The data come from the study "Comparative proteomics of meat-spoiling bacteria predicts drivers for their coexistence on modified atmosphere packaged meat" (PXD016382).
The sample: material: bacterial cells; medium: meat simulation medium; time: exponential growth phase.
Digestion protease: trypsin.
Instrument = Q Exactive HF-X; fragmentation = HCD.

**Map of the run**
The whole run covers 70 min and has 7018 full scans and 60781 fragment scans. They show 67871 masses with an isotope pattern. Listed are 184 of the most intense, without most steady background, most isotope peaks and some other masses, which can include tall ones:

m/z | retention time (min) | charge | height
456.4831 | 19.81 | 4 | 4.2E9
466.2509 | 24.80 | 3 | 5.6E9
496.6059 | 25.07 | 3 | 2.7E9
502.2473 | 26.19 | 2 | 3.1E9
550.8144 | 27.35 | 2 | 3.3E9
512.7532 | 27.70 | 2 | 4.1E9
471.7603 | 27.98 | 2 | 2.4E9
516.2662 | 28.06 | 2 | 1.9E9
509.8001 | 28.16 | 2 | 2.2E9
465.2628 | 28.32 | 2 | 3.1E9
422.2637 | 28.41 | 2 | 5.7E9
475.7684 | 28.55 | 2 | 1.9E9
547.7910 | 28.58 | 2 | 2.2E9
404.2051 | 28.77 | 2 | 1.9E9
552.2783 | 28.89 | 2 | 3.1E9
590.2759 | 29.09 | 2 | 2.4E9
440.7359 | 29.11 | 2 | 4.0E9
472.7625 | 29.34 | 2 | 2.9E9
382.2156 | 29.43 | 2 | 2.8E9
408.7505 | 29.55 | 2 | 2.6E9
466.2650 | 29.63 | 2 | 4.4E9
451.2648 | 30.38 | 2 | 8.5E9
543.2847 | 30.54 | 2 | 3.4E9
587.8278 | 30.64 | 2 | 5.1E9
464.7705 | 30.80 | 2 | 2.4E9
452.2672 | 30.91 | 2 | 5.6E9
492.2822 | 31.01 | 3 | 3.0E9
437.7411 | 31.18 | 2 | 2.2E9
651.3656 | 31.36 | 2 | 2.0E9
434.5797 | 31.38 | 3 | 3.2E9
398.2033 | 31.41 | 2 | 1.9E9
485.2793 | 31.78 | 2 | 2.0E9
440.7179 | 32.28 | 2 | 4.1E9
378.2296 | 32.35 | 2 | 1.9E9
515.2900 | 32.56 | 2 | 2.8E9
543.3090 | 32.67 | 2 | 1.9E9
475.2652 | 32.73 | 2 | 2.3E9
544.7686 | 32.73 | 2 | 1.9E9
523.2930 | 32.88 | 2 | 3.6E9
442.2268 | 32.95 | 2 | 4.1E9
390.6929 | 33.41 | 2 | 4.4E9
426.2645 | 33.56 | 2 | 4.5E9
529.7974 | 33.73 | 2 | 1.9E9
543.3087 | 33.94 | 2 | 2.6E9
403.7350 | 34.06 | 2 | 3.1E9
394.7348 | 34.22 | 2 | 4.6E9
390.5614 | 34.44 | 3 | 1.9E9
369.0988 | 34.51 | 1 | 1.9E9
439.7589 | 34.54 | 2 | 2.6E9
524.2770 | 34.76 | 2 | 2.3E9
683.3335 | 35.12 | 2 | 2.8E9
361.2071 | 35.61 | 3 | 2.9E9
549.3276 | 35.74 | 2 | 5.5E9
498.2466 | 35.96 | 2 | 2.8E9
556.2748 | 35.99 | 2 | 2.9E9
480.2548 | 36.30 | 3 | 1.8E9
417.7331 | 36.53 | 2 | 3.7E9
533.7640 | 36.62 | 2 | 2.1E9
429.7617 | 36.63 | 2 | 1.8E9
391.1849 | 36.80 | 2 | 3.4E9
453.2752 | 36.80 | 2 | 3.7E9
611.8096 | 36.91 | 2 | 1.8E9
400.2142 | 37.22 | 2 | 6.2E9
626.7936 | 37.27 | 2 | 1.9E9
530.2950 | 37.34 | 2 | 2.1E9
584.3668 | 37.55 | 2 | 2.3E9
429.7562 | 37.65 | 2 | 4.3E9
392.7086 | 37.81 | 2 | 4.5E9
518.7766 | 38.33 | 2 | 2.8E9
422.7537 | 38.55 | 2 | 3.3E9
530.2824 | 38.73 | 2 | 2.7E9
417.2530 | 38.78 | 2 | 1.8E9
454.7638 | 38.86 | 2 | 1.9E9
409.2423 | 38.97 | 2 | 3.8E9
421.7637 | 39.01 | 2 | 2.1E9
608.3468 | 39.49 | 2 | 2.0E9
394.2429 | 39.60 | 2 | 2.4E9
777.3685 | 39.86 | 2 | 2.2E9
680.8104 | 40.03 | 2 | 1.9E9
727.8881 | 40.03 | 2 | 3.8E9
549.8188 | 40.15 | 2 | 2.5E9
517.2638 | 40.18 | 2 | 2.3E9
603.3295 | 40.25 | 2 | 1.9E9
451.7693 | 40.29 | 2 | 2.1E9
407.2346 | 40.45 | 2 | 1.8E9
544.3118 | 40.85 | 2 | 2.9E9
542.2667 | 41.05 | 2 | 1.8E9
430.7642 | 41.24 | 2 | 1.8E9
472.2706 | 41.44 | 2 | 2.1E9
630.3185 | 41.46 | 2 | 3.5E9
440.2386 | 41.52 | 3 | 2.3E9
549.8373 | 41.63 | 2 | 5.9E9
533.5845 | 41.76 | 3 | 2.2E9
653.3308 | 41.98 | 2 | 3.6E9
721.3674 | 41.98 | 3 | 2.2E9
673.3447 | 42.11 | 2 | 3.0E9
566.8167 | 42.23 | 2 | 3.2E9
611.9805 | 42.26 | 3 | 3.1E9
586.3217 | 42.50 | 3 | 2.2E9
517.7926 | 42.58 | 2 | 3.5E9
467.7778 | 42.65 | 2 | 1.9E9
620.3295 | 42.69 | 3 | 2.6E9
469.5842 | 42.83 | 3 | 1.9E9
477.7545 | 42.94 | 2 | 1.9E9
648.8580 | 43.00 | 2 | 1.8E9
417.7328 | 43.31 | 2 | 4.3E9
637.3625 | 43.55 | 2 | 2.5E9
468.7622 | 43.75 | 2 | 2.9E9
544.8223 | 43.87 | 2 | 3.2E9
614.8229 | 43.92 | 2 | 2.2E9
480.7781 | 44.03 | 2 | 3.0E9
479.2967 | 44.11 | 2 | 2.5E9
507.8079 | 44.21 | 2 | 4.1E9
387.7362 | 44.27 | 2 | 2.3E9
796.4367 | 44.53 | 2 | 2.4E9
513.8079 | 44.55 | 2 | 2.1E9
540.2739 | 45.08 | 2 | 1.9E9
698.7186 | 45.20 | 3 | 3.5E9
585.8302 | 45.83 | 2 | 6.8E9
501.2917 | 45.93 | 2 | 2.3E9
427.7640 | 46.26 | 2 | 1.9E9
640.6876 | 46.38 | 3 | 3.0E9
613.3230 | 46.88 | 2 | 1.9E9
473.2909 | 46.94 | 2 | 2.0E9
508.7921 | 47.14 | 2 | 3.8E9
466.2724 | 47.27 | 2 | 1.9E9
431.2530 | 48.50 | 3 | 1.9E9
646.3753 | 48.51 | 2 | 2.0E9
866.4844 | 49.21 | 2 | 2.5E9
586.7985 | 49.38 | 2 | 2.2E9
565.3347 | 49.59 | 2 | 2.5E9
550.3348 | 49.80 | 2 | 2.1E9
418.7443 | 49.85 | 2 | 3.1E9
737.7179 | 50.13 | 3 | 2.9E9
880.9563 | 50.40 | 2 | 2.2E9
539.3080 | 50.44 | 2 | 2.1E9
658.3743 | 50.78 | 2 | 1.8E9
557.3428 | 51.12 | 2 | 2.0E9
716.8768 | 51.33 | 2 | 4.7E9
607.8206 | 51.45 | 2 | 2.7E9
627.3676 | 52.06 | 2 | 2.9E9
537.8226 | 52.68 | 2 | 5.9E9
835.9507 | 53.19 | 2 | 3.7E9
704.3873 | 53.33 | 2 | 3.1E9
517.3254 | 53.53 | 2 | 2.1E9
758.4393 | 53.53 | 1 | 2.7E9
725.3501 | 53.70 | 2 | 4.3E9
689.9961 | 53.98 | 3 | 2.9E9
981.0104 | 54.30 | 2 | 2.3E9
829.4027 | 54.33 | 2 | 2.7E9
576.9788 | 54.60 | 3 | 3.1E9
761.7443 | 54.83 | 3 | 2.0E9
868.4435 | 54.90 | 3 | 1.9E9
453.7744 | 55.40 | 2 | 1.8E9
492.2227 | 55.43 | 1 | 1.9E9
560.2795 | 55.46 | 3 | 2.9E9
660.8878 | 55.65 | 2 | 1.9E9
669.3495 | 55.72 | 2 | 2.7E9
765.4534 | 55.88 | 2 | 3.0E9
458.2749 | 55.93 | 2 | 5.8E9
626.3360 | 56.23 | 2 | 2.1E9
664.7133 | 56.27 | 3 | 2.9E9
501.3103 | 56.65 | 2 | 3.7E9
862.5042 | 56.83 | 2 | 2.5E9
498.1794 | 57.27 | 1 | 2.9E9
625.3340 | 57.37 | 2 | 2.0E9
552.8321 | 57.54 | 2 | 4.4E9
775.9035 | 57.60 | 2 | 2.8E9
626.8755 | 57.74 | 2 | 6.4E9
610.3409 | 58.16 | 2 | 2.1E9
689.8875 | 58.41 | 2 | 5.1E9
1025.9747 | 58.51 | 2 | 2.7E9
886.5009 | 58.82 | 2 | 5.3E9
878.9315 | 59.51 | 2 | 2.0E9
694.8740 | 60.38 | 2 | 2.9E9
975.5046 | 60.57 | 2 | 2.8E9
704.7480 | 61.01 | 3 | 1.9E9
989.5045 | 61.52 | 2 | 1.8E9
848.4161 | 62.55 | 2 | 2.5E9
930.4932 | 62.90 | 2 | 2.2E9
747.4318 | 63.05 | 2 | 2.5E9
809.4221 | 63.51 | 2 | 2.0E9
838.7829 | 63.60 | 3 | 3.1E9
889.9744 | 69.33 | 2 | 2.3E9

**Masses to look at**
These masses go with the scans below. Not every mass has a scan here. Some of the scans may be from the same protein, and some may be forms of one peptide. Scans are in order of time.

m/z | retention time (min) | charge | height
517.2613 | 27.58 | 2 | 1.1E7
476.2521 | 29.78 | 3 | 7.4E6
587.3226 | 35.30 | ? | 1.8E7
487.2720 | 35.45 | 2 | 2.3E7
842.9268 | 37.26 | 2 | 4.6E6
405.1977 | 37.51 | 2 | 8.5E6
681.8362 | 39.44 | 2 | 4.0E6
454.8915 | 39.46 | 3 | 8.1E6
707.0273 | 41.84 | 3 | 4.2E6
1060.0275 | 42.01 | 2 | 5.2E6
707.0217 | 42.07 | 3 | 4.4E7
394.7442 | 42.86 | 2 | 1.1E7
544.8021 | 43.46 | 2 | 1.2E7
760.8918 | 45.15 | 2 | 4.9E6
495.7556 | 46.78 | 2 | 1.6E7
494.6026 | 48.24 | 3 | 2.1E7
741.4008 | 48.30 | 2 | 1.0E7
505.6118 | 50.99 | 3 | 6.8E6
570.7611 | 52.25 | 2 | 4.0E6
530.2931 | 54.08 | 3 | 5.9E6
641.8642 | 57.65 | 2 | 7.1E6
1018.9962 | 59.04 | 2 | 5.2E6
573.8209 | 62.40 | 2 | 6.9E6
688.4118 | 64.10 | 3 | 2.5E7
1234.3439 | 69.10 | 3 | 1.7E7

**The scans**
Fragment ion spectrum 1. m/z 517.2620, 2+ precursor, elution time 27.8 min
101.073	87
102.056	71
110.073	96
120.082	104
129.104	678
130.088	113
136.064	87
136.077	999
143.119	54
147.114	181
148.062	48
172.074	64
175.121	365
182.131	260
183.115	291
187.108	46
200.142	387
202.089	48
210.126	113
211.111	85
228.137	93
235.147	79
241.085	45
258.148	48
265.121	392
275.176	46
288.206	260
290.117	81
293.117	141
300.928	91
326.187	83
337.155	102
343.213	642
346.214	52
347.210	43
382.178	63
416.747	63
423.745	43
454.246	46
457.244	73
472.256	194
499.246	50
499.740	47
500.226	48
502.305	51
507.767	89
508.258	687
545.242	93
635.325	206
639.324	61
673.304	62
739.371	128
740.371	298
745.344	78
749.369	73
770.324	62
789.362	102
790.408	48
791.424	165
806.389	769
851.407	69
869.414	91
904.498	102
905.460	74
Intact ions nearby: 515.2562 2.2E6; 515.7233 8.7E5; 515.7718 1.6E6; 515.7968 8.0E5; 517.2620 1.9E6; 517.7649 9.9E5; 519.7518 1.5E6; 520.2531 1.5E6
Likeliest peptide: QVGNYEPAR
Conf.: 0.99
Protein: Release factor glutamine methyltransferase (prmC, A0AB35G0Z1)
Peak identities: a1 at 101.073, E immonium at 102.056, Y immonium at 136.077, int(GN) at 172.074, y1 at 175.121, a2 at 200.142, b2-H2O at 210.126, b2-NH3 at 211.111, b2 at 228.137, int(YE-CO) at 265.121, int(YE) at 293.117, y3-NH3 at 326.187, y3 at 343.213, b4-NH3 at 382.178, y4-H2O at 454.246, y4 at 472.256, precursor-H2O++ at 508.258, b5-NH3 at 545.242, y5 at 635.325, b6-H2O at 673.304, y6 at 749.369, y7-NH3 at 789.362, y7 at 806.389, y8 at 905.460

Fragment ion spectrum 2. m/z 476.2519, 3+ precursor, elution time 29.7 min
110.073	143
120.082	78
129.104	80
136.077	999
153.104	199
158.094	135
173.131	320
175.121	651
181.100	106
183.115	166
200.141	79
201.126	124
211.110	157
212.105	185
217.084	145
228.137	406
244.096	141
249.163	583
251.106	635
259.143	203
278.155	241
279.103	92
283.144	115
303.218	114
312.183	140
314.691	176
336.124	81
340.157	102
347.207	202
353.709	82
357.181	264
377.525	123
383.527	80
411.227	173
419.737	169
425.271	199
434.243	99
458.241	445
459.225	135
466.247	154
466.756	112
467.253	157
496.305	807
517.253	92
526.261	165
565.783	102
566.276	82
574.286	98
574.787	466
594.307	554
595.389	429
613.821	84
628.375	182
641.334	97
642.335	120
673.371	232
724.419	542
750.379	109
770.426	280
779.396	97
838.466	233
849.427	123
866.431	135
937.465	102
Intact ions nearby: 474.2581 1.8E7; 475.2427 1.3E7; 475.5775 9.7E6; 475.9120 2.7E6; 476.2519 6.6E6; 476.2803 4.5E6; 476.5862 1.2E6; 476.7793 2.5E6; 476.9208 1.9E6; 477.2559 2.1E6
Likeliest peptide: VTSHDLNLEDKR
Conf.: 0.80
Lower-ranked matches: something else (confidence 0.20)
Protein: Glycoside hydrolase family 65 protein (KII88_07535, A0AB35G1C7), if the peptide is right
Peak identities: H immonium at 110.073, y1-NH3 at 158.094, a2 at 173.131, y1 at 175.121, b2-H2O at 183.115, b2 at 201.126, y2 at 303.218, y10++ at 613.821

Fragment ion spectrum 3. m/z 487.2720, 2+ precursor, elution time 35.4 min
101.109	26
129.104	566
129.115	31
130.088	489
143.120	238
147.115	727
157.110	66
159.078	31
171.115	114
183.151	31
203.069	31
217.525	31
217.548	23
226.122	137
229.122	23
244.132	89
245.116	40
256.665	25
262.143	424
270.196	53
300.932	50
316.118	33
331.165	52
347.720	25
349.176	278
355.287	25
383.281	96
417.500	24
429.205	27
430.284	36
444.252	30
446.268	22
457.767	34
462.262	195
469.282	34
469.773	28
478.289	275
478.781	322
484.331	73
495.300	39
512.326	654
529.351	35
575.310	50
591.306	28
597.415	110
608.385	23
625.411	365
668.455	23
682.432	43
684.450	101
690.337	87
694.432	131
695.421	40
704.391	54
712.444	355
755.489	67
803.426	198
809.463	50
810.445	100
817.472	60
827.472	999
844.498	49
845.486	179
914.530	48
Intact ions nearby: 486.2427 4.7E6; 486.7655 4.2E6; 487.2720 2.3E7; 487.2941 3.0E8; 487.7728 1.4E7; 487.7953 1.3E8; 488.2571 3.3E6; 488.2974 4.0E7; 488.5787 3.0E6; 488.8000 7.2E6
Likeliest peptide: AVLDEAVEK
Conf.: 0.90
Lower-ranked matches: DGLLEALDK (confidence 0.10)
The evidence is split between these peptides.
Protein: Phosphate transport ATP-binding protein PstB (TC 3.A.1.7.1) (C122C_0464, A0ABM9V2G9)
Peak identities (first sequence): K immonium at 101.109, y1-H2O at 129.104, y1-NH3 at 130.088, a2 at 143.120, y1 at 147.115, b2 at 171.115, int(DEA) at 316.118, int(LDEA) at 429.205, y4 at 446.268, y5 at 575.310, y6 at 690.337, y7 at 803.426
Probable second peptide in the scan: RILELSDK, charge 2, m/z 487.29; its peaks: y2 at 262.143, b2 at 270.196, y3 at 349.176, b3 at 383.281, y4 at 462.262, b4 at 512.326, y5 at 591.306, b5 at 625.411, y6 at 704.391, b6 at 712.444, y7 at 817.472, b7 at 827.472

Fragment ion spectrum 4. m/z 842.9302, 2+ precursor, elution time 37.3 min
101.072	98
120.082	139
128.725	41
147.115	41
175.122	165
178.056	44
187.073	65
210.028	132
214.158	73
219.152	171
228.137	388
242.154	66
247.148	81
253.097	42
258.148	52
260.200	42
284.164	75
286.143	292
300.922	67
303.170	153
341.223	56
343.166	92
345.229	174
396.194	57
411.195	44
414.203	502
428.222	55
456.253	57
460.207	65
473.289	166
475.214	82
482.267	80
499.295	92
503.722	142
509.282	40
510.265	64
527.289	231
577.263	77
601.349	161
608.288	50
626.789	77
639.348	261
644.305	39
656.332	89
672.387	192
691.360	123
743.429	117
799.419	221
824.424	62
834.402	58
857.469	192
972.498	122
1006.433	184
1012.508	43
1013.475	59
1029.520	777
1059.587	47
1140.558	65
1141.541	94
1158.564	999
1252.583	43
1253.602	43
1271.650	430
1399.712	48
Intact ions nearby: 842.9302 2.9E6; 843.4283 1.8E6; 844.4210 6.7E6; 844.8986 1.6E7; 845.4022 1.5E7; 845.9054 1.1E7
Likeliest peptide: ADVQIEGDNAAQQGIR
Conf.: 0.99
Protein: Glycoside hydrolase family 65 protein (KII88_07535, A0AB35G1C7)
Peak identities: Q immonium at 101.072, y1 at 175.122, b2 at 187.073, int(QI-CO) at 214.158, int(VQ) at 228.137, int(QI) at 242.154, a3 at 258.148, b3 at 286.143, int(VQI) at 341.223, int(DVQ) at 343.166, y3 at 345.229, b4-H2O at 396.194, b4 at 414.203, int(QIEG) at 428.222, int(DVQI) at 456.253, y4 at 473.289, a5 at 499.295, b5-H2O at 509.282, b5-NH3 at 510.265, b5 at 527.289, y5 at 601.349, b6 at 656.332, y6 at 672.387, y13-H2O++ at 691.360, y7 at 743.429, y8 at 857.469, y9 at 972.498, b10 at 1013.475, y10 at 1029.520, y11-H2O at 1140.558, y11-NH3 at 1141.541, y11 at 1158.564, y12 at 1271.650, y13 at 1399.712

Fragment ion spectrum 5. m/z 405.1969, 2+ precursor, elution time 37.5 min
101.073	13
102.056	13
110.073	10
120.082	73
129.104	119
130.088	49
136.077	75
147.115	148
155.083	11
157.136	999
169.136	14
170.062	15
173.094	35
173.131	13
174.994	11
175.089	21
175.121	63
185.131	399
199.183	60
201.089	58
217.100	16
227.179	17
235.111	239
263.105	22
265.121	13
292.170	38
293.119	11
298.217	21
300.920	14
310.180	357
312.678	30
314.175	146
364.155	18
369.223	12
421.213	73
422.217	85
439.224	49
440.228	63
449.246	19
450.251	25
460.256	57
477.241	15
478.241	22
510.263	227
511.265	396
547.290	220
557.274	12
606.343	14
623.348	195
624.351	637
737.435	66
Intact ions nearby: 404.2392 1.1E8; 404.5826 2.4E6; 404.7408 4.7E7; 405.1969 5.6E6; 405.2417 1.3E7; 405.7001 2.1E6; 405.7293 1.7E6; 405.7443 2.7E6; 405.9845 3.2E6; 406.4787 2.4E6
Likeliest peptide: DFSGLDR
Conf.: 0.85
Lower-ranked matches: something else (confidence 0.15)
Protein: Release factor glutamine methyltransferase (prmC, A0AB35G0Z1)
Peak identities: F immonium at 120.082, y1 at 175.121, a2 at 235.111, b2 at 263.105, y4 at 460.256, y5 at 547.290

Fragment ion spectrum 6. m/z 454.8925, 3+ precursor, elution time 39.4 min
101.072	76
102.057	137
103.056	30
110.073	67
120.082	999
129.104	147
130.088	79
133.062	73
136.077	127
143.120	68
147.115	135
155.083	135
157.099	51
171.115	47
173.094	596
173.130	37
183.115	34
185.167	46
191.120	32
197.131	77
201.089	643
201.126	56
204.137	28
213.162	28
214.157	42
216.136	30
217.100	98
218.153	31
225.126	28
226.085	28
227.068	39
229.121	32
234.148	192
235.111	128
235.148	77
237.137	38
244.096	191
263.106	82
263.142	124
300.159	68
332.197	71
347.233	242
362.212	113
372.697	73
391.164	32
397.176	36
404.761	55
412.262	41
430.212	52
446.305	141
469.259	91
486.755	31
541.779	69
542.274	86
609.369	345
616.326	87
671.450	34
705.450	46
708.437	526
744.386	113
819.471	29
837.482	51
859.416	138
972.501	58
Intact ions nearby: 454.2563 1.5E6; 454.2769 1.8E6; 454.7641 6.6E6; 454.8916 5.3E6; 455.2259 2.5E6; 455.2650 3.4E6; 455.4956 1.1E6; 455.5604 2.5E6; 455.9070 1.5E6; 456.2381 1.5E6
Likeliest peptide: FDQLDGAFHNAK
Conf.: 0.99
Protein: Glycoside hydrolase family 65 protein (KII88_07535, A0AB35G1C7)
Peak identities: Q immonium at 101.072, H immonium at 110.073, F immonium at 120.082, y1-H2O at 129.104, y1-NH3 at 130.088, y1 at 147.115, y2-NH3 at 201.126, y2 at 218.153, a2 at 235.111, int(DGA) at 244.096, b2 at 263.106, y3 at 332.197, y7++ at 372.697, b3 at 391.164, y8++ at 430.212, y4 at 469.259, y9++ at 486.755, y10-H2O++ at 541.779, y10-NH3++ at 542.274, y5 at 616.326, y7 at 744.386, y8 at 859.416, y9 at 972.501
Probable second peptide in the scan: AEVYVLSK, charge 2, m/z 454.76; its peaks: b2 at 201.089, y2 at 234.148, b3 at 300.159, y3 at 347.233, y4 at 446.305, y5 at 609.369, y6 at 708.437, y7 at 837.482

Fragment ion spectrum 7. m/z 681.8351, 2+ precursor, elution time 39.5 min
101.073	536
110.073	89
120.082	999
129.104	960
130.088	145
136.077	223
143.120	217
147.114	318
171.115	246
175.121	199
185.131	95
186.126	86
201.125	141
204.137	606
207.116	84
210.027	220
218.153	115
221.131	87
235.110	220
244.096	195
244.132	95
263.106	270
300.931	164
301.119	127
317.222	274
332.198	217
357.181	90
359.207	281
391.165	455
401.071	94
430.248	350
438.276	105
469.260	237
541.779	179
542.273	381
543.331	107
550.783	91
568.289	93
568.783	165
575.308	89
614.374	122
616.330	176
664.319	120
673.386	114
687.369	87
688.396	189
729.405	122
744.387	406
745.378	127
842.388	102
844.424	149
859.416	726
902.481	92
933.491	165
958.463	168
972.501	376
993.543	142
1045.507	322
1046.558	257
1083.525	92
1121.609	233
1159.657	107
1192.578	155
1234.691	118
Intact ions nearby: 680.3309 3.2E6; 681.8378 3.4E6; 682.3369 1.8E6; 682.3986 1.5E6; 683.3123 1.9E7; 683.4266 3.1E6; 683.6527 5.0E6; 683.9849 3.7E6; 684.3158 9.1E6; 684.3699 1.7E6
Same neutral mass as scan 6, in a different charge state and at about the same time. Recurring here: that scan's y1, y2, y3, y4, y5, y7, y8 and y9.
Likeliest peptide: FDQLDGAFHNAK
Conf.: 0.99
Protein: Glycoside hydrolase family 65 protein (KII88_07535, A0AB35G1C7)
Peak identities: Q immonium at 101.073, H immonium at 110.073, F immonium at 120.082, y1-H2O at 129.104, y1-NH3 at 130.088, y1 at 147.114, y2-NH3 at 201.125, y2 at 218.153, a2 at 235.110, int(DQ) at 244.096, b2 at 263.106, y3 at 332.198, int(DQL) at 357.181, b3 at 391.165, y4 at 469.260, y10-H2O++ at 541.779, y10-NH3++ at 542.273, y10++ at 550.783, y5 at 616.330, y6 at 687.369, y7 at 744.387, y8-NH3 at 842.388, y8 at 859.416, y9 at 972.501, y10-NH3 at 1083.525
Probable second peptide in the scan: KIQSNYQALIGK, charge 2, m/z 681.90; its peaks: y2 at 204.137, y3 at 317.222, b8 at 933.491, y9 at 993.543, y10 at 1121.609, b10 at 1159.657, y11 at 1234.691

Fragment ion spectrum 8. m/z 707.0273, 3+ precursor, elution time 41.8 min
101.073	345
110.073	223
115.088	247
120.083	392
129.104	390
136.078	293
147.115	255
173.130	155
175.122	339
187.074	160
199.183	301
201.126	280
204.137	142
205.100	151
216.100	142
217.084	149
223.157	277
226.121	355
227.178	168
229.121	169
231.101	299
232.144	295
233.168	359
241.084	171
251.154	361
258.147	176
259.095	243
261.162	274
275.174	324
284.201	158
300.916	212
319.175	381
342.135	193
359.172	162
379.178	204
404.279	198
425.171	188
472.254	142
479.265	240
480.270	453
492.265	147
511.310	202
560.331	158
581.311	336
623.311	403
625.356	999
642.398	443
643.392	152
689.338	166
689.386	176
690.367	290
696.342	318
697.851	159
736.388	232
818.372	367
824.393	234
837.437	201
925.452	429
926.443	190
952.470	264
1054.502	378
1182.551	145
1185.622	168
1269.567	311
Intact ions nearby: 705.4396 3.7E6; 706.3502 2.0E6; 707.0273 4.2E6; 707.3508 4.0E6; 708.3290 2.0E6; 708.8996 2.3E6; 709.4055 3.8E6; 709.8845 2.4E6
Likeliest peptide: HIFLNPQSQETQDYVSGR
Conf.: 0.90
Protein: Phosphate transport ATP-binding protein PstB (TC 3.A.1.7.1) (C122C_0464, A0ABM9V2G9)
Peak identities: Q immonium at 101.073, H immonium at 110.073, F immonium at 120.083, Y immonium at 136.078, y1 at 175.122, a2 at 223.157, y2 at 232.144, b2 at 251.154, y3 at 319.175, b4 at 511.310, y5 at 581.311, b5 at 625.356, y6 at 696.342, y7 at 824.393, y8 at 925.452, y16-NH3++ at 926.443, y9 at 1054.502, y10 at 1182.551, y11 at 1269.567

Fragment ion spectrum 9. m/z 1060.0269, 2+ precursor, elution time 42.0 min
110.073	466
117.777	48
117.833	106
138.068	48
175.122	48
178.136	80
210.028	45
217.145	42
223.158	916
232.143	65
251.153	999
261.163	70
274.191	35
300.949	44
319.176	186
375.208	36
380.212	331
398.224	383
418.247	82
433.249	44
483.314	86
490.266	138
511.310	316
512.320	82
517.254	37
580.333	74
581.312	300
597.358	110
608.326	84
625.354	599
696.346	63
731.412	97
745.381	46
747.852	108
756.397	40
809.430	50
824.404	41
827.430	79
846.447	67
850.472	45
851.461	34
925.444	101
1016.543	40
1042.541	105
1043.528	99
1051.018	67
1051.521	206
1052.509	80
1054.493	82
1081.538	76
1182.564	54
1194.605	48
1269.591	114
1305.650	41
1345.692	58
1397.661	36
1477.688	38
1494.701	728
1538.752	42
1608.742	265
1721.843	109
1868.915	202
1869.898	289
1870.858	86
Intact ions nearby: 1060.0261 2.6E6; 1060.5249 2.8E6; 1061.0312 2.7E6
Same neutral mass as scan 8, at another charge and at about the same time. Recurring here: that scan's y3, y5, y6, y7, y8, y9, y10 and y11.
Likeliest peptide: HIFLNPQSQETQDYVSGR
Conf.: 0.99
Protein: Phosphate transport ATP-binding protein PstB (TC 3.A.1.7.1) (C122C_0464, A0ABM9V2G9)
Peak identities: H immonium at 110.073, y1 at 175.122, a2 at 223.158, y2 at 232.143, b2 at 251.153, int(IF) at 261.163, y3 at 319.176, int(FLN) at 375.208, b3-H2O at 380.212, b3 at 398.224, y4 at 418.247, a4 at 483.314, b4 at 511.310, y5 at 581.312, a5 at 597.358, b5-NH3 at 608.326, b5 at 625.354, y6 at 696.346, y13++ at 747.852, y7 at 824.404, b7 at 850.472, y8 at 925.444, precursor-H2O++ at 1051.018, precursor-NH3++ at 1051.521, y9 at 1054.493, y10 at 1182.564, b10 at 1194.605, y11 at 1269.591, y12 at 1397.661, y13-NH3 at 1477.688, y13 at 1494.701, b13 at 1538.752, y14 at 1608.742, y15 at 1721.843, y16 at 1868.915, b16-H2O at 1869.898

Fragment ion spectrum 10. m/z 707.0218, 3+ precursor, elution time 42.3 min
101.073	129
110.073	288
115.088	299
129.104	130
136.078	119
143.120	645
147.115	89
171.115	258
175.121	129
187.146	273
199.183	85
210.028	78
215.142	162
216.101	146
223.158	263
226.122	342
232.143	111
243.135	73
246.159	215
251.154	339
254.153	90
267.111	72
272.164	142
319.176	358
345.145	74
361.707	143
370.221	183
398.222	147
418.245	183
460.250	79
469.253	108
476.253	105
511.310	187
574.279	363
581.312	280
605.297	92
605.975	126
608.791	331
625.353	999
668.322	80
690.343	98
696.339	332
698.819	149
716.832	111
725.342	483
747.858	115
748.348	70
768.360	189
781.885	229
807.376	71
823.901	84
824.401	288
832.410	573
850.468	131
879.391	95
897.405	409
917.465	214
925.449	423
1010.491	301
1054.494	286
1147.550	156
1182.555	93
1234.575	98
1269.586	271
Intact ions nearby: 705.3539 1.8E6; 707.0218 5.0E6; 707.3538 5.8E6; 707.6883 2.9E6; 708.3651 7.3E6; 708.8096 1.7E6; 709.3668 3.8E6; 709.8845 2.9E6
Same neutral mass as scan 9, at another charge and at about the same time. The peaks in common include that scan's y5, y6, y7, y8, y9, y10, y11 and y13++.
Likeliest peptide: HIFLNPQSQETQDYVSGR
Conf.: 0.99
Protein: Phosphate transport ATP-binding protein PstB (TC 3.A.1.7.1) (C122C_0464, A0ABM9V2G9)
Peak identities: Q immonium at 101.073, H immonium at 110.073, Y immonium at 136.078, y1 at 175.121, int(QS) at 216.101, a2 at 223.158, int(PQ) at 226.122, y2 at 232.143, b2 at 251.154, y3 at 319.176, int(SQE) at 345.145, b6++ at 361.707, b3 at 398.222, y4 at 418.245, b8-H2O++ at 460.250, b8++ at 469.253, b4 at 511.310, y5 at 581.312, b5 at 625.353, y6 at 696.339, y13++ at 747.858, y7-NH3 at 807.376, y7 at 824.401, b7 at 850.468, y8 at 925.449, y9 at 1054.494, y10 at 1182.555, y11 at 1269.586

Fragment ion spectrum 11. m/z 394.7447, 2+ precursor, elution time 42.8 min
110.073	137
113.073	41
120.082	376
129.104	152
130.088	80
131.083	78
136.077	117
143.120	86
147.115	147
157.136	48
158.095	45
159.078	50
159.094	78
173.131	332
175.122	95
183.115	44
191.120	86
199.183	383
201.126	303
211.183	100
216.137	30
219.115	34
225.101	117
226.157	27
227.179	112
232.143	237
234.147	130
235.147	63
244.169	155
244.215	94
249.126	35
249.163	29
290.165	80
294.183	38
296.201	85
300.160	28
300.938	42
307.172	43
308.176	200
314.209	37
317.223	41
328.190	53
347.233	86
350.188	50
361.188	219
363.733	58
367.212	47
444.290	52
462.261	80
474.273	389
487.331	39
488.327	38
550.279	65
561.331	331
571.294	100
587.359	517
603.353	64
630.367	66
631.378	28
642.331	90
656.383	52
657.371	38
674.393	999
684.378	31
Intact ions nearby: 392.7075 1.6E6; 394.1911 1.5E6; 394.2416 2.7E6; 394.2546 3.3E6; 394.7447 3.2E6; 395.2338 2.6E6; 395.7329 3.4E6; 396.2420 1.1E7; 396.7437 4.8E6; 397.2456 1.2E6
Likeliest peptide: ISLLEGR isolated at M+1
Conf.: 0.99
Protein: Release factor glutamine methyltransferase (prmC, A0AB35G0Z1)
Peak identities: y1-NH3 at 158.095, a2 at 173.131, y1 at 175.122, b2-H2O at 183.115, int(LL-CO) at 199.183, b2 at 201.126, int(LL) at 227.179, y2 at 232.143, y5++ at 294.183, b3-H2O at 296.201, int(LEG) at 300.160, b3 at 314.209, y3 at 361.188, y4 at 474.273, y5 at 587.359, y6-H2O at 656.383, y6-NH3 at 657.371, y6 at 674.393

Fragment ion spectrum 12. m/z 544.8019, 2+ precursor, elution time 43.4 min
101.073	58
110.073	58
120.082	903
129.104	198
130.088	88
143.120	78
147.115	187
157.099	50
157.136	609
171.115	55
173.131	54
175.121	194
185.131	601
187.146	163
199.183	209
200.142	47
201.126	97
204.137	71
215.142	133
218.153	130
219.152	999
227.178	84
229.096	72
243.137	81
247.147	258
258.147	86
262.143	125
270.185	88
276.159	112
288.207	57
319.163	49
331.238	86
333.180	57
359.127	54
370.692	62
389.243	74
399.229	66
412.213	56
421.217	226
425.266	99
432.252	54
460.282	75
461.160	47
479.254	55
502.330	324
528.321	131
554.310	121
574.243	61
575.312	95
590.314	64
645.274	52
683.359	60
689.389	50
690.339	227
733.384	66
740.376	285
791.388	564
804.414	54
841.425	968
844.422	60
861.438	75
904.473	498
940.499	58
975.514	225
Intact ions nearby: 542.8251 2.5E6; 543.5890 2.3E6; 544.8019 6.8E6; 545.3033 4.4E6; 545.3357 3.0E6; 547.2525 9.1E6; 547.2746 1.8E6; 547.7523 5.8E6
Likeliest peptide: LALTDDELAK
Conf.: 0.99
Protein: Glycoside hydrolase family 65 protein (KII88_07535, A0AB35G1C7)
Peak identities: y1-H2O at 129.104, y1-NH3 at 130.088, y1 at 147.115, a2 at 157.136, b2 at 185.131, y2-H2O at 200.142, y2-NH3 at 201.126, y2 at 218.153, y3 at 331.238, y4 at 460.282, int(TDDE) at 461.160, y9-H2O++ at 479.254, y5 at 575.312, y6 at 690.339, y7 at 791.388, y8 at 904.473, y9 at 975.514

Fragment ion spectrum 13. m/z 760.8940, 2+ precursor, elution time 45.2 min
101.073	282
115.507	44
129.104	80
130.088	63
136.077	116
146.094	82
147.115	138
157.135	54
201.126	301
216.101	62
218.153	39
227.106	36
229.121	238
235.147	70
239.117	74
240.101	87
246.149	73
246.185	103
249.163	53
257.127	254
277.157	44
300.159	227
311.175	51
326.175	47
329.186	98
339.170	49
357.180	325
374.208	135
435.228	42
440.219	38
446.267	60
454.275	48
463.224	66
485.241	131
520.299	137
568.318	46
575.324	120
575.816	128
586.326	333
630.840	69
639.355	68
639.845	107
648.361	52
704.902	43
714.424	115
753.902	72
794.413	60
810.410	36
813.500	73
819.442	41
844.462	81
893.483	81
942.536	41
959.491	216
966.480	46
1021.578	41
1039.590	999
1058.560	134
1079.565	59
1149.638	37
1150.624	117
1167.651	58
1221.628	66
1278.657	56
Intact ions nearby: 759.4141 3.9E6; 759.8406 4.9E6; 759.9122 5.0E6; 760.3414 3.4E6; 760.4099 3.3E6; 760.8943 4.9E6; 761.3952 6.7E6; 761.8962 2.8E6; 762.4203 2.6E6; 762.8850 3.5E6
Likeliest peptide: ADIYVDGNQVDLAK
Conf.: 0.99
Protein: Glycoside hydrolase family 65 protein (KII88_07535, A0AB35G1C7)
Peak identities: Q immonium at 101.073, y1-H2O at 129.104, y1-NH3 at 130.088, Y immonium at 136.077, y1 at 147.115, y2-NH3 at 201.126, y2 at 218.153, b3 at 300.159, a4 at 435.228, y4 at 446.267, b4 at 463.224, y8 at 844.462, y9 at 959.491, y10 at 1058.560, y11 at 1221.628

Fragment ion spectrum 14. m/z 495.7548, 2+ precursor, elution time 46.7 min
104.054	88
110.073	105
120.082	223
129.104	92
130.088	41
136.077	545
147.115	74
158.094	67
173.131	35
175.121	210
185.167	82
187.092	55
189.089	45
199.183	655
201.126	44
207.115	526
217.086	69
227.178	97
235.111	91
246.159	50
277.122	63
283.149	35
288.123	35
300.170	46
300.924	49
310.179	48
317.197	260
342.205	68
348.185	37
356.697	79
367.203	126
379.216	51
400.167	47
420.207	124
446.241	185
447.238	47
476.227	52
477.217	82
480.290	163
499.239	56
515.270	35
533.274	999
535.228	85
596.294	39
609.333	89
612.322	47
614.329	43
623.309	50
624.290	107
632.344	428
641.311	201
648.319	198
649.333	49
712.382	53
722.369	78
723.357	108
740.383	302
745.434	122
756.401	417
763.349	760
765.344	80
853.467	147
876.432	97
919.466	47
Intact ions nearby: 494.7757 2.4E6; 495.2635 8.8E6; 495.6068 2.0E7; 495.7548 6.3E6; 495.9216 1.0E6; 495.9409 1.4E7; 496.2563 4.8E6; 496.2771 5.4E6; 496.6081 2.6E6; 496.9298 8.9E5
Likeliest peptide: AYFEIGYK
Conf.: 0.99
Protein: Release factor glutamine methyltransferase (prmC, A0AB35G0Z1)
Peak identities: F immonium at 120.082, y1-H2O at 129.104, y1-NH3 at 130.088, Y immonium at 136.077, y1 at 147.115, a2 at 207.115, b2 at 235.111, y2 at 310.179, y3 at 367.203, y4 at 480.290, y5 at 609.333, y6 at 756.401, y7 at 919.466

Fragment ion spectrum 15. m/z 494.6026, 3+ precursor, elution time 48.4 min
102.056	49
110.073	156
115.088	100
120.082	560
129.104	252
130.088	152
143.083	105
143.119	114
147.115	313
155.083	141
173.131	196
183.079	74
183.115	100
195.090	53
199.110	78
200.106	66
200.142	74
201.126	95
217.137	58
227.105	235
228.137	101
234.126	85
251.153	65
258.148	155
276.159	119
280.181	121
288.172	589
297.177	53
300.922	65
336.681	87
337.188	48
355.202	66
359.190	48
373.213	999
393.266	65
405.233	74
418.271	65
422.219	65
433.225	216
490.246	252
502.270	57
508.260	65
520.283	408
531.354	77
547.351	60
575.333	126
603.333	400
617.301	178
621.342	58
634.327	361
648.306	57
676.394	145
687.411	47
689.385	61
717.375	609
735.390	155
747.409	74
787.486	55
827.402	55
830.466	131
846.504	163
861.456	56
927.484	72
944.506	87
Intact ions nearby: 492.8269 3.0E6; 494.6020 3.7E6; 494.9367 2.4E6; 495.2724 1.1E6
Likeliest peptide: EALHGINLNFPEK
Conf.: 0.99
Protein: Phosphate transport ATP-binding protein PstB (TC 3.A.1.7.1) (C122C_0464, A0ABM9V2G9)
Peak identities: a1 at 102.056, H immonium at 110.073, F immonium at 120.082, y1-H2O at 129.104, y1-NH3 at 130.088, y1 at 147.115, b2-H2O at 183.079, int(HG) at 195.090, int(PE-CO) at 199.110, int(IN-CO) at 200.142, int(PE) at 227.105, int(IN) at 228.137, int(LH) at 251.153, y2-H2O at 258.148, y2 at 276.159, y3-H2O at 355.202, b7-H2O++ at 359.190, y3 at 373.213, int(HGIN) at 422.219, b4-H2O at 433.225, b5-H2O at 490.246, y4-H2O at 502.270, b5 at 508.260, y4 at 520.283, b6-H2O at 603.333, y5-NH3 at 617.301, b6 at 621.342, y5 at 634.327, b7-H2O at 717.375, b7 at 735.390, y6 at 747.409, b8-H2O at 830.466, y7 at 861.456, b9-H2O at 944.506

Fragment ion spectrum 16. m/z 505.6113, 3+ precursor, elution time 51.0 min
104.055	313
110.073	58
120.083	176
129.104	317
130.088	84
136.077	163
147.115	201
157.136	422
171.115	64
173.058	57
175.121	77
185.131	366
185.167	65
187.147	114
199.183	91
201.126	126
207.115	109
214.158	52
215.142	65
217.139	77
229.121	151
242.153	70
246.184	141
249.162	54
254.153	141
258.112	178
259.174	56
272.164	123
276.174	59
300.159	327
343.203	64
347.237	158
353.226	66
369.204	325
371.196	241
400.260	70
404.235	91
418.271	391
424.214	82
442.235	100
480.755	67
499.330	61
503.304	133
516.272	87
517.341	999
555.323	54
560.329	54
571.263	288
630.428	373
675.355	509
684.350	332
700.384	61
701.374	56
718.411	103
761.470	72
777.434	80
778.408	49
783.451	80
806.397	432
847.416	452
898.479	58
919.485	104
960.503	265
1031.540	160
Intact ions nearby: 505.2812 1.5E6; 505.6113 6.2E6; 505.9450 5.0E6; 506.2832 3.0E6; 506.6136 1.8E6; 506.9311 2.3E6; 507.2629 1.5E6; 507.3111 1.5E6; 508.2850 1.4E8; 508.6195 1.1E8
Likeliest peptide: IAADLALYLSDHGR
Conf.: 0.99
Protein: Release factor glutamine methyltransferase (prmC, A0AB35G0Z1)
Peak identities: H immonium at 110.073, Y immonium at 136.077, a2 at 157.136, y1 at 175.121, b2 at 185.131, int(AAD) at 258.112, int(ADL) at 300.159, a4 at 343.203, y3 at 369.204, b4 at 371.196, y7++ at 424.214, y8++ at 480.755, y9++ at 516.272, b6 at 555.323, y5 at 571.263, y6 at 684.350, y13++ at 701.374, y7 at 847.416, y8 at 960.503, y9 at 1031.540

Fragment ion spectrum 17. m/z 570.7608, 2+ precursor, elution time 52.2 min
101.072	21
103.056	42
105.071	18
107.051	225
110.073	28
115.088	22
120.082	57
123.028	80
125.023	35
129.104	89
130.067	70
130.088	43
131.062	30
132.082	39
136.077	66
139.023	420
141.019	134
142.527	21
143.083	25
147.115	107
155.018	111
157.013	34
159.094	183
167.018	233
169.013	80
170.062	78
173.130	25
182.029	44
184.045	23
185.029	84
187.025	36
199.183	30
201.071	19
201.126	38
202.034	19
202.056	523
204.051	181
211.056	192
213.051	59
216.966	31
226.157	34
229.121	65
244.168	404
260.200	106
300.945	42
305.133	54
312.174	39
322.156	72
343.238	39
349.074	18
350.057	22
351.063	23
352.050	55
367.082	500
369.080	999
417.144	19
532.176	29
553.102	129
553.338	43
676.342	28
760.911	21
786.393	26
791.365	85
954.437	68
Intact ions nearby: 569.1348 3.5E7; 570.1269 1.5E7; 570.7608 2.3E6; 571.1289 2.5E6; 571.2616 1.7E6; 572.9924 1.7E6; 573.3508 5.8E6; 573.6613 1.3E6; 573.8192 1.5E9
Likeliest peptide: WYDWDDIK
Conf.: 0.90
Protein: Release factor glutamine methyltransferase (prmC, A0AB35G0Z1)
Peak identities: y1-H2O at 129.104, y1-NH3 at 130.088, Y immonium at 136.077, y1 at 147.115, W immonium at 159.094, y2 at 260.200, a2 at 322.156, y5 at 676.342, y6 at 791.365, y7 at 954.437

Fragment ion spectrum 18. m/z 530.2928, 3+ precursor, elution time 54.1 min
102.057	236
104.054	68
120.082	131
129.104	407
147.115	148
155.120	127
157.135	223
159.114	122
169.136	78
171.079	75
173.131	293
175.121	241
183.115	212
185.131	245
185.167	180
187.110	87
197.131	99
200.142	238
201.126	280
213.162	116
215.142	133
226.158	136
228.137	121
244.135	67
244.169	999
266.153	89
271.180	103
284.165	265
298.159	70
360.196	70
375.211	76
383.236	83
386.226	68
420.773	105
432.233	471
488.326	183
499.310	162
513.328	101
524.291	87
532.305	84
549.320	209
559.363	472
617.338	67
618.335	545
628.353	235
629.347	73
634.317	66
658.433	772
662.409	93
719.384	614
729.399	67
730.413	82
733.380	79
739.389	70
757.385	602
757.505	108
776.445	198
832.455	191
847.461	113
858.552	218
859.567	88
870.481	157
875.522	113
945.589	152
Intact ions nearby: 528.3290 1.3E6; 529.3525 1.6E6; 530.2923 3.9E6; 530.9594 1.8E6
Likeliest peptide: KWAIEELTSVGMPK
Conf.: 0.99
Protein: Release factor glutamine methyltransferase (prmC, A0AB35G0Z1)
Peak identities: E immonium at 102.057, M immonium at 104.054, y1-H2O at 129.104, y1 at 147.115, y2-H2O at 226.158, y2 at 244.169, y5++ at 266.153, b2-NH3 at 298.159, y7++ at 360.196, y3 at 375.211, b3 at 386.226, y4 at 432.233, b4 at 499.310, precursor-H2O+++ at 524.291, y6 at 618.335, b5 at 628.353, y7 at 719.384, b6-H2O at 739.389, b7 at 870.481
Probable second peptide in the scan: LSTVVASILR, charge 2, m/z 529.84; its peaks: y1 at 175.121, b2 at 201.126, y4 at 488.326, y5 at 559.363, y6 at 658.433, y7 at 757.505, y8 at 858.552, y9 at 945.589

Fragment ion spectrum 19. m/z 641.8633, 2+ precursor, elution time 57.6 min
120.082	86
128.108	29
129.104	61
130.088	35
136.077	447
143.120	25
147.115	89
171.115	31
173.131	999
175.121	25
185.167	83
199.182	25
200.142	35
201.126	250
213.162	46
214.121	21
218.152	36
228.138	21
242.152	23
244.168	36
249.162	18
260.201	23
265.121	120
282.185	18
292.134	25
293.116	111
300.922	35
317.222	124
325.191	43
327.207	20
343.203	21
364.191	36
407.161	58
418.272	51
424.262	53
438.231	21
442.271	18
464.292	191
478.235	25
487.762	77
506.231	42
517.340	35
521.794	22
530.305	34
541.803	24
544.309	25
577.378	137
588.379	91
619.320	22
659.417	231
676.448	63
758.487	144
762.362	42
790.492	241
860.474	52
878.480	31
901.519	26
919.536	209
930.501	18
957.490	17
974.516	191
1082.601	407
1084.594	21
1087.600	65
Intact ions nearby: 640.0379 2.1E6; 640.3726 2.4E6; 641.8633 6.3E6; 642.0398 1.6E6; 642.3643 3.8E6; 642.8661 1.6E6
Likeliest peptide: SIYENVIFGLK
Conf.: 0.99
Protein: Phosphate transport ATP-binding protein PstB (TC 3.A.1.7.1) (C122C_0464, A0ABM9V2G9)
Peak identities: F immonium at 120.082, y1-H2O at 129.104, y1-NH3 at 130.088, Y immonium at 136.077, int(GL-CO) at 143.120, y1 at 147.115, int(GL) at 171.115, a2 at 173.131, int(VI-CO) at 185.167, b2 at 201.126, int(VI) at 213.162, int(NV) at 214.121, y2 at 260.201, int(YE-CO) at 265.121, int(YE) at 293.116, y3 at 317.222, int(NVI) at 327.207, b3 at 364.191, int(YEN) at 407.161, y4 at 464.292, int(YENV) at 506.231, y9++ at 541.803, y5 at 577.378, y6-NH3 at 659.417, y6 at 676.448, y7 at 790.492, y8-H2O at 901.519, y8 at 919.536, y9 at 1082.601

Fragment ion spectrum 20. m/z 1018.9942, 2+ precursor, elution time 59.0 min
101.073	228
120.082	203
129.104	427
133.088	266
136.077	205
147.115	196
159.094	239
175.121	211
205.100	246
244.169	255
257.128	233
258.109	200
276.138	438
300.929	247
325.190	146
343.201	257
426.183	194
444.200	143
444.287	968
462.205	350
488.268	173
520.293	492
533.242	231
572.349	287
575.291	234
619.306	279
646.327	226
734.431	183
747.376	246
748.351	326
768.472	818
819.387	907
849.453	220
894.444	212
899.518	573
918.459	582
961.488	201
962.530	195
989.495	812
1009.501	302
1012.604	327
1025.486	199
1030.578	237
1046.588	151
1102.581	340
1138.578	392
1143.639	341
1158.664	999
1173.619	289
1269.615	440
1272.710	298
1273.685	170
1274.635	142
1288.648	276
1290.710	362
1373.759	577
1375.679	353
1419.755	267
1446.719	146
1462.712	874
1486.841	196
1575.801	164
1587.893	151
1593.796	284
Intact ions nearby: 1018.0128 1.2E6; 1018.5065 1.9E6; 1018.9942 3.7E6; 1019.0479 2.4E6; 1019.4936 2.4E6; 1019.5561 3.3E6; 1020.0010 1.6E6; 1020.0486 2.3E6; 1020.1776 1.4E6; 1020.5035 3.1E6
Likeliest peptide: GFAADISSDALAVAEMNAQR
Conf.: 0.90
Protein: Release factor glutamine methyltransferase (prmC, A0AB35G0Z1)
Peak identities: Q immonium at 101.073, F immonium at 120.082, y1 at 175.121, b2 at 205.100, int(AAD) at 258.109, b3 at 276.138, b5 at 462.205, y4 at 488.268, b6 at 575.291, y5 at 619.306, y6 at 748.351, y7 at 819.387, y8 at 918.459, y9 at 989.495, y10 at 1102.581, y11 at 1173.619, y12 at 1288.648, y13 at 1375.679, y14 at 1462.712, y15 at 1575.801
Probable second peptide in the scan: YSQATITNPVIDTLPFTR, charge 2, m/z 1019.05; its peaks: y4 at 520.293, y6 at 734.431, y7 at 849.453, y10 at 1158.664, y11 at 1272.710, y12 at 1373.759, y13 at 1486.841, y14 at 1587.893

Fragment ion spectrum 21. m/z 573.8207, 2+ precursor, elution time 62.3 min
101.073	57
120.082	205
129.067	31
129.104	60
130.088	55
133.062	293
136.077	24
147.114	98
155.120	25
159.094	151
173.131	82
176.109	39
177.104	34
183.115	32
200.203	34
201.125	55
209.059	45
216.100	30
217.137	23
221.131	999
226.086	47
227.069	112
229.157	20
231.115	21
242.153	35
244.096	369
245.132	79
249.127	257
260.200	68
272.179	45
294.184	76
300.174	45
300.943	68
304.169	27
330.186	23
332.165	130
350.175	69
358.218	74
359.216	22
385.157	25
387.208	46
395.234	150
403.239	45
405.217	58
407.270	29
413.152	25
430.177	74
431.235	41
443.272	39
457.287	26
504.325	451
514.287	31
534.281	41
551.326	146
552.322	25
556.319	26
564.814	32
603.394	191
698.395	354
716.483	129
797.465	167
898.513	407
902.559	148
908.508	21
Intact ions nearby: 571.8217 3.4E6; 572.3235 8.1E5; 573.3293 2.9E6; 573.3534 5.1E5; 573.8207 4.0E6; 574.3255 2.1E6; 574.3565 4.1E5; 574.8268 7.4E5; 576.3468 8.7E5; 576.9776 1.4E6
Likeliest peptide: TFTVFGVTFK
Conf.: 0.99
Protein: Glycoside hydrolase family 65 protein (KII88_07535, A0AB35G1C7)
Peak identities: F immonium at 120.082, y1-H2O at 129.104, y1-NH3 at 130.088, y1 at 147.114, int(TV-CO) at 173.131, int(TV-H2O) at 183.115, int(TV) at 201.125, a2 at 221.131, b2-H2O at 231.115, b2 at 249.127, y2 at 294.184, int(VFG) at 304.169, b3-H2O at 332.165, b3 at 350.175, y3 at 395.234, int(VFGV) at 403.239, int(TVFG) at 405.217, b4-H2O at 431.235, y9-H2O++ at 514.287, y5 at 551.326, precursor-H2O++ at 564.814, y6 at 698.395, y7 at 797.465, y8 at 898.513
Probable second peptide in the scan: DQWIVPFLK, charge 2, m/z 573.33; its peaks: b2 at 244.096, y2 at 260.200, y3 at 407.270, b3 at 430.177, y4 at 504.325, y5 at 603.394, y6 at 716.483, y7 at 902.559

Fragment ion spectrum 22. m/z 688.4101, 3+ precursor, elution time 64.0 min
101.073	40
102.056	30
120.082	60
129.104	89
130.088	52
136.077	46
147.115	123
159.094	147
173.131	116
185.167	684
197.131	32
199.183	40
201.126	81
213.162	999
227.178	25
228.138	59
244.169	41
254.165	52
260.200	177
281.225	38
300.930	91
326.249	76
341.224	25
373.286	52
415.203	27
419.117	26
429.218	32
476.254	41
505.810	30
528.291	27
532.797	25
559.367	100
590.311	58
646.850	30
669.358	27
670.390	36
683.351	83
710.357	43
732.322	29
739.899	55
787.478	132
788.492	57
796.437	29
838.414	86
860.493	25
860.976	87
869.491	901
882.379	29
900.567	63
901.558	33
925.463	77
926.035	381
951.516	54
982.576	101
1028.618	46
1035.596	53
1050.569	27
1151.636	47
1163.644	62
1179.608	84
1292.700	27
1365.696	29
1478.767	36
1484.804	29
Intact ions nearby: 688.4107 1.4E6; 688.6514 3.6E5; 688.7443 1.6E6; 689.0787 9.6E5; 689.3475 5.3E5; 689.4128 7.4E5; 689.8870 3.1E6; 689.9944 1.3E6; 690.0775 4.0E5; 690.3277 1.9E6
Likeliest peptide: VLIPRPETEQLVEWILK
Conf.: 0.99
Protein: Release factor glutamine methyltransferase (prmC, A0AB35G0Z1)
Peak identities: Q immonium at 101.073, E immonium at 102.056, y1-H2O at 129.104, y1-NH3 at 130.088, y1 at 147.115, W immonium at 159.094, a2 at 185.167, int(LI-CO) at 199.183, b2 at 213.162, int(LI) at 227.178, int(PR) at 254.165, y2 at 260.200, b3 at 326.249, int(QLV) at 341.224, y3 at 373.286, int(VEW) at 415.203, int(EWI) at 429.218, y8-H2O++ at 505.810, int(LVEW) at 528.291, y4 at 559.367, int(PRPETE) at 710.357, y6 at 787.478, y14-H2O++ at 860.493, y14-NH3++ at 860.976, y14++ at 869.491, y7 at 900.567, y15++ at 926.035, y16++ at 982.576, y8 at 1028.618, b9 at 1035.596, y12 at 1484.804

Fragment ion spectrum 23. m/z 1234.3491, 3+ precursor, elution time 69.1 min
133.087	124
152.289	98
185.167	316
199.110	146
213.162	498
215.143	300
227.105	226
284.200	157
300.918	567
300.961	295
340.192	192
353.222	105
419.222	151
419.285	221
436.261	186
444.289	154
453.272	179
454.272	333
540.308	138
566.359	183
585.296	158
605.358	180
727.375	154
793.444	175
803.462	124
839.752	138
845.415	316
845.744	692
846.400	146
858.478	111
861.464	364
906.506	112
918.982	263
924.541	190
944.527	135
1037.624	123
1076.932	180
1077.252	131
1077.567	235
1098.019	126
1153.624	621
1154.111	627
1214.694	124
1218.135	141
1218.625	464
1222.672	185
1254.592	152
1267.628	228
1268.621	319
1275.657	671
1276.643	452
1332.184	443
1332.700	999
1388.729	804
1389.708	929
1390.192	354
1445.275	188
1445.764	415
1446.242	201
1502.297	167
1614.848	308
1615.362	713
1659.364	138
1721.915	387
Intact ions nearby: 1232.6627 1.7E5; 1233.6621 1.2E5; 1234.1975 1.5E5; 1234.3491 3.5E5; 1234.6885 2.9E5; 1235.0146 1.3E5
Likeliest peptide: VLATSPELLLLDEPTSALDPVSSHNIEETLLNLR isolated at M+1
Conf.: 0.90
Protein: Phosphate transport ATP-binding protein PstB (TC 3.A.1.7.1) (C122C_0464, A0ABM9V2G9)
Peak identities: a2 at 185.167, b2 at 213.162, b3 at 284.200, int(PELL) at 453.272, b5-H2O at 454.272, int(PELLL) at 566.359, b8-H2O at 793.444, y15++ at 861.464, y16++ at 918.982, b9 at 924.541, b10 at 1037.624, y21++ at 1153.624, y10 at 1214.694, y22++ at 1218.135, y23++ at 1275.657, y24++ at 1332.184, y25++ at 1388.729, y26++ at 1445.275, y29++ at 1614.848, y29++ 13C at 1615.362, y15 at 1721.915

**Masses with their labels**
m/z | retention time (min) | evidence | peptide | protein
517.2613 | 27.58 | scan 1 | QVGNYEPAR | prmC
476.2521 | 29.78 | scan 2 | VTSHDLNLEDKR (uncertain) | Glycoside hydrolase family 65 protein (A0AB35G1C7), if the peptide is right
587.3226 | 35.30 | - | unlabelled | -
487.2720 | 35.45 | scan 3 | AVLDEAVEK | Phosphate transport ATP-binding protein PstB (TC 3.A.1.7.1) (A0ABM9V2G9)
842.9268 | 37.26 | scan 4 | ADVQIEGDNAAQQGIR | Glycoside hydrolase family 65 protein (A0AB35G1C7)
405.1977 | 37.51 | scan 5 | DFSGLDR | prmC
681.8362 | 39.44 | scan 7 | FDQLDGAFHNAK | Glycoside hydrolase family 65 protein (A0AB35G1C7)
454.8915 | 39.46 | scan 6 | FDQLDGAFHNAK | Glycoside hydrolase family 65 protein (A0AB35G1C7)
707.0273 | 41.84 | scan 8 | HIFLNPQSQETQDYVSGR | Phosphate transport ATP-binding protein PstB (TC 3.A.1.7.1) (A0ABM9V2G9)
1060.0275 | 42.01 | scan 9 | HIFLNPQSQETQDYVSGR | Phosphate transport ATP-binding protein PstB (TC 3.A.1.7.1) (A0ABM9V2G9)
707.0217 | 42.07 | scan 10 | HIFLNPQSQETQDYVSGR | Phosphate transport ATP-binding protein PstB (TC 3.A.1.7.1) (A0ABM9V2G9)
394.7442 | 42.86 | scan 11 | ISLLEGR isolated at M+1 | prmC
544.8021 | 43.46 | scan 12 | LALTDDELAK | Glycoside hydrolase family 65 protein (A0AB35G1C7)
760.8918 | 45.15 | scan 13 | ADIYVDGNQVDLAK | Glycoside hydrolase family 65 protein (A0AB35G1C7)
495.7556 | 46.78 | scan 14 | AYFEIGYK | prmC
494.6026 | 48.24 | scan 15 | EALHGINLNFPEK | Phosphate transport ATP-binding protein PstB (TC 3.A.1.7.1) (A0ABM9V2G9)
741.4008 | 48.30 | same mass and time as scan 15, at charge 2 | EALHGINLNFPEK | Phosphate transport ATP-binding protein PstB (TC 3.A.1.7.1) (A0ABM9V2G9)
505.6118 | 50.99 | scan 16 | IAADLALYLSDHGR | prmC
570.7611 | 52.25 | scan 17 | WYDWDDIK | prmC
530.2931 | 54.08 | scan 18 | KWAIEELTSVGMPK | prmC
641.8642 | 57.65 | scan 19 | SIYENVIFGLK | Phosphate transport ATP-binding protein PstB (TC 3.A.1.7.1) (A0ABM9V2G9)
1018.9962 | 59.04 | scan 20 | GFAADISSDALAVAEMNAQR | prmC
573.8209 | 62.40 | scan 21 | TFTVFGVTFK | Glycoside hydrolase family 65 protein (A0AB35G1C7)
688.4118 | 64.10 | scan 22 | VLIPRPETEQLVEWILK | prmC
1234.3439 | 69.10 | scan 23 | VLATSPELLLLDEPTSALDPVSSHNIEETLLNLR isolated at M+1 | Phosphate transport ATP-binding protein PstB (TC 3.A.1.7.1) (A0ABM9V2G9)

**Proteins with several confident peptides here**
- Scans 1, 5, 11, 14, 16, 17, 18, 20 and 22: 9 peptides of Release factor glutamine methyltransferase (prmC, A0AB35G0Z1). These scans cover residues 14-22, 34-41, 51-71, 142-158, 193-212, 278-299 and 322-328 of its 335 residues.
- Scans 3, 8, 9, 10, 15, 19 and 23: 5 peptides of Phosphate transport ATP-binding protein PstB (TC 3.A.1.7.1) (C122C_0464, A0ABM9V2G9). These scans cover residues 23-35, 105-115, 123-131, 166-199 and 237-254 of its 256 residues.
- Scans 4, 6, 7, 12, 13 and 21: 5 peptides of Glycoside hydrolase family 65 protein (KII88_07535, A0AB35G1C7). These scans cover residues 90-103, 123-132, 302-317, 379-390 and 518-527 of its 752 residues. Scan 2 may belong here too.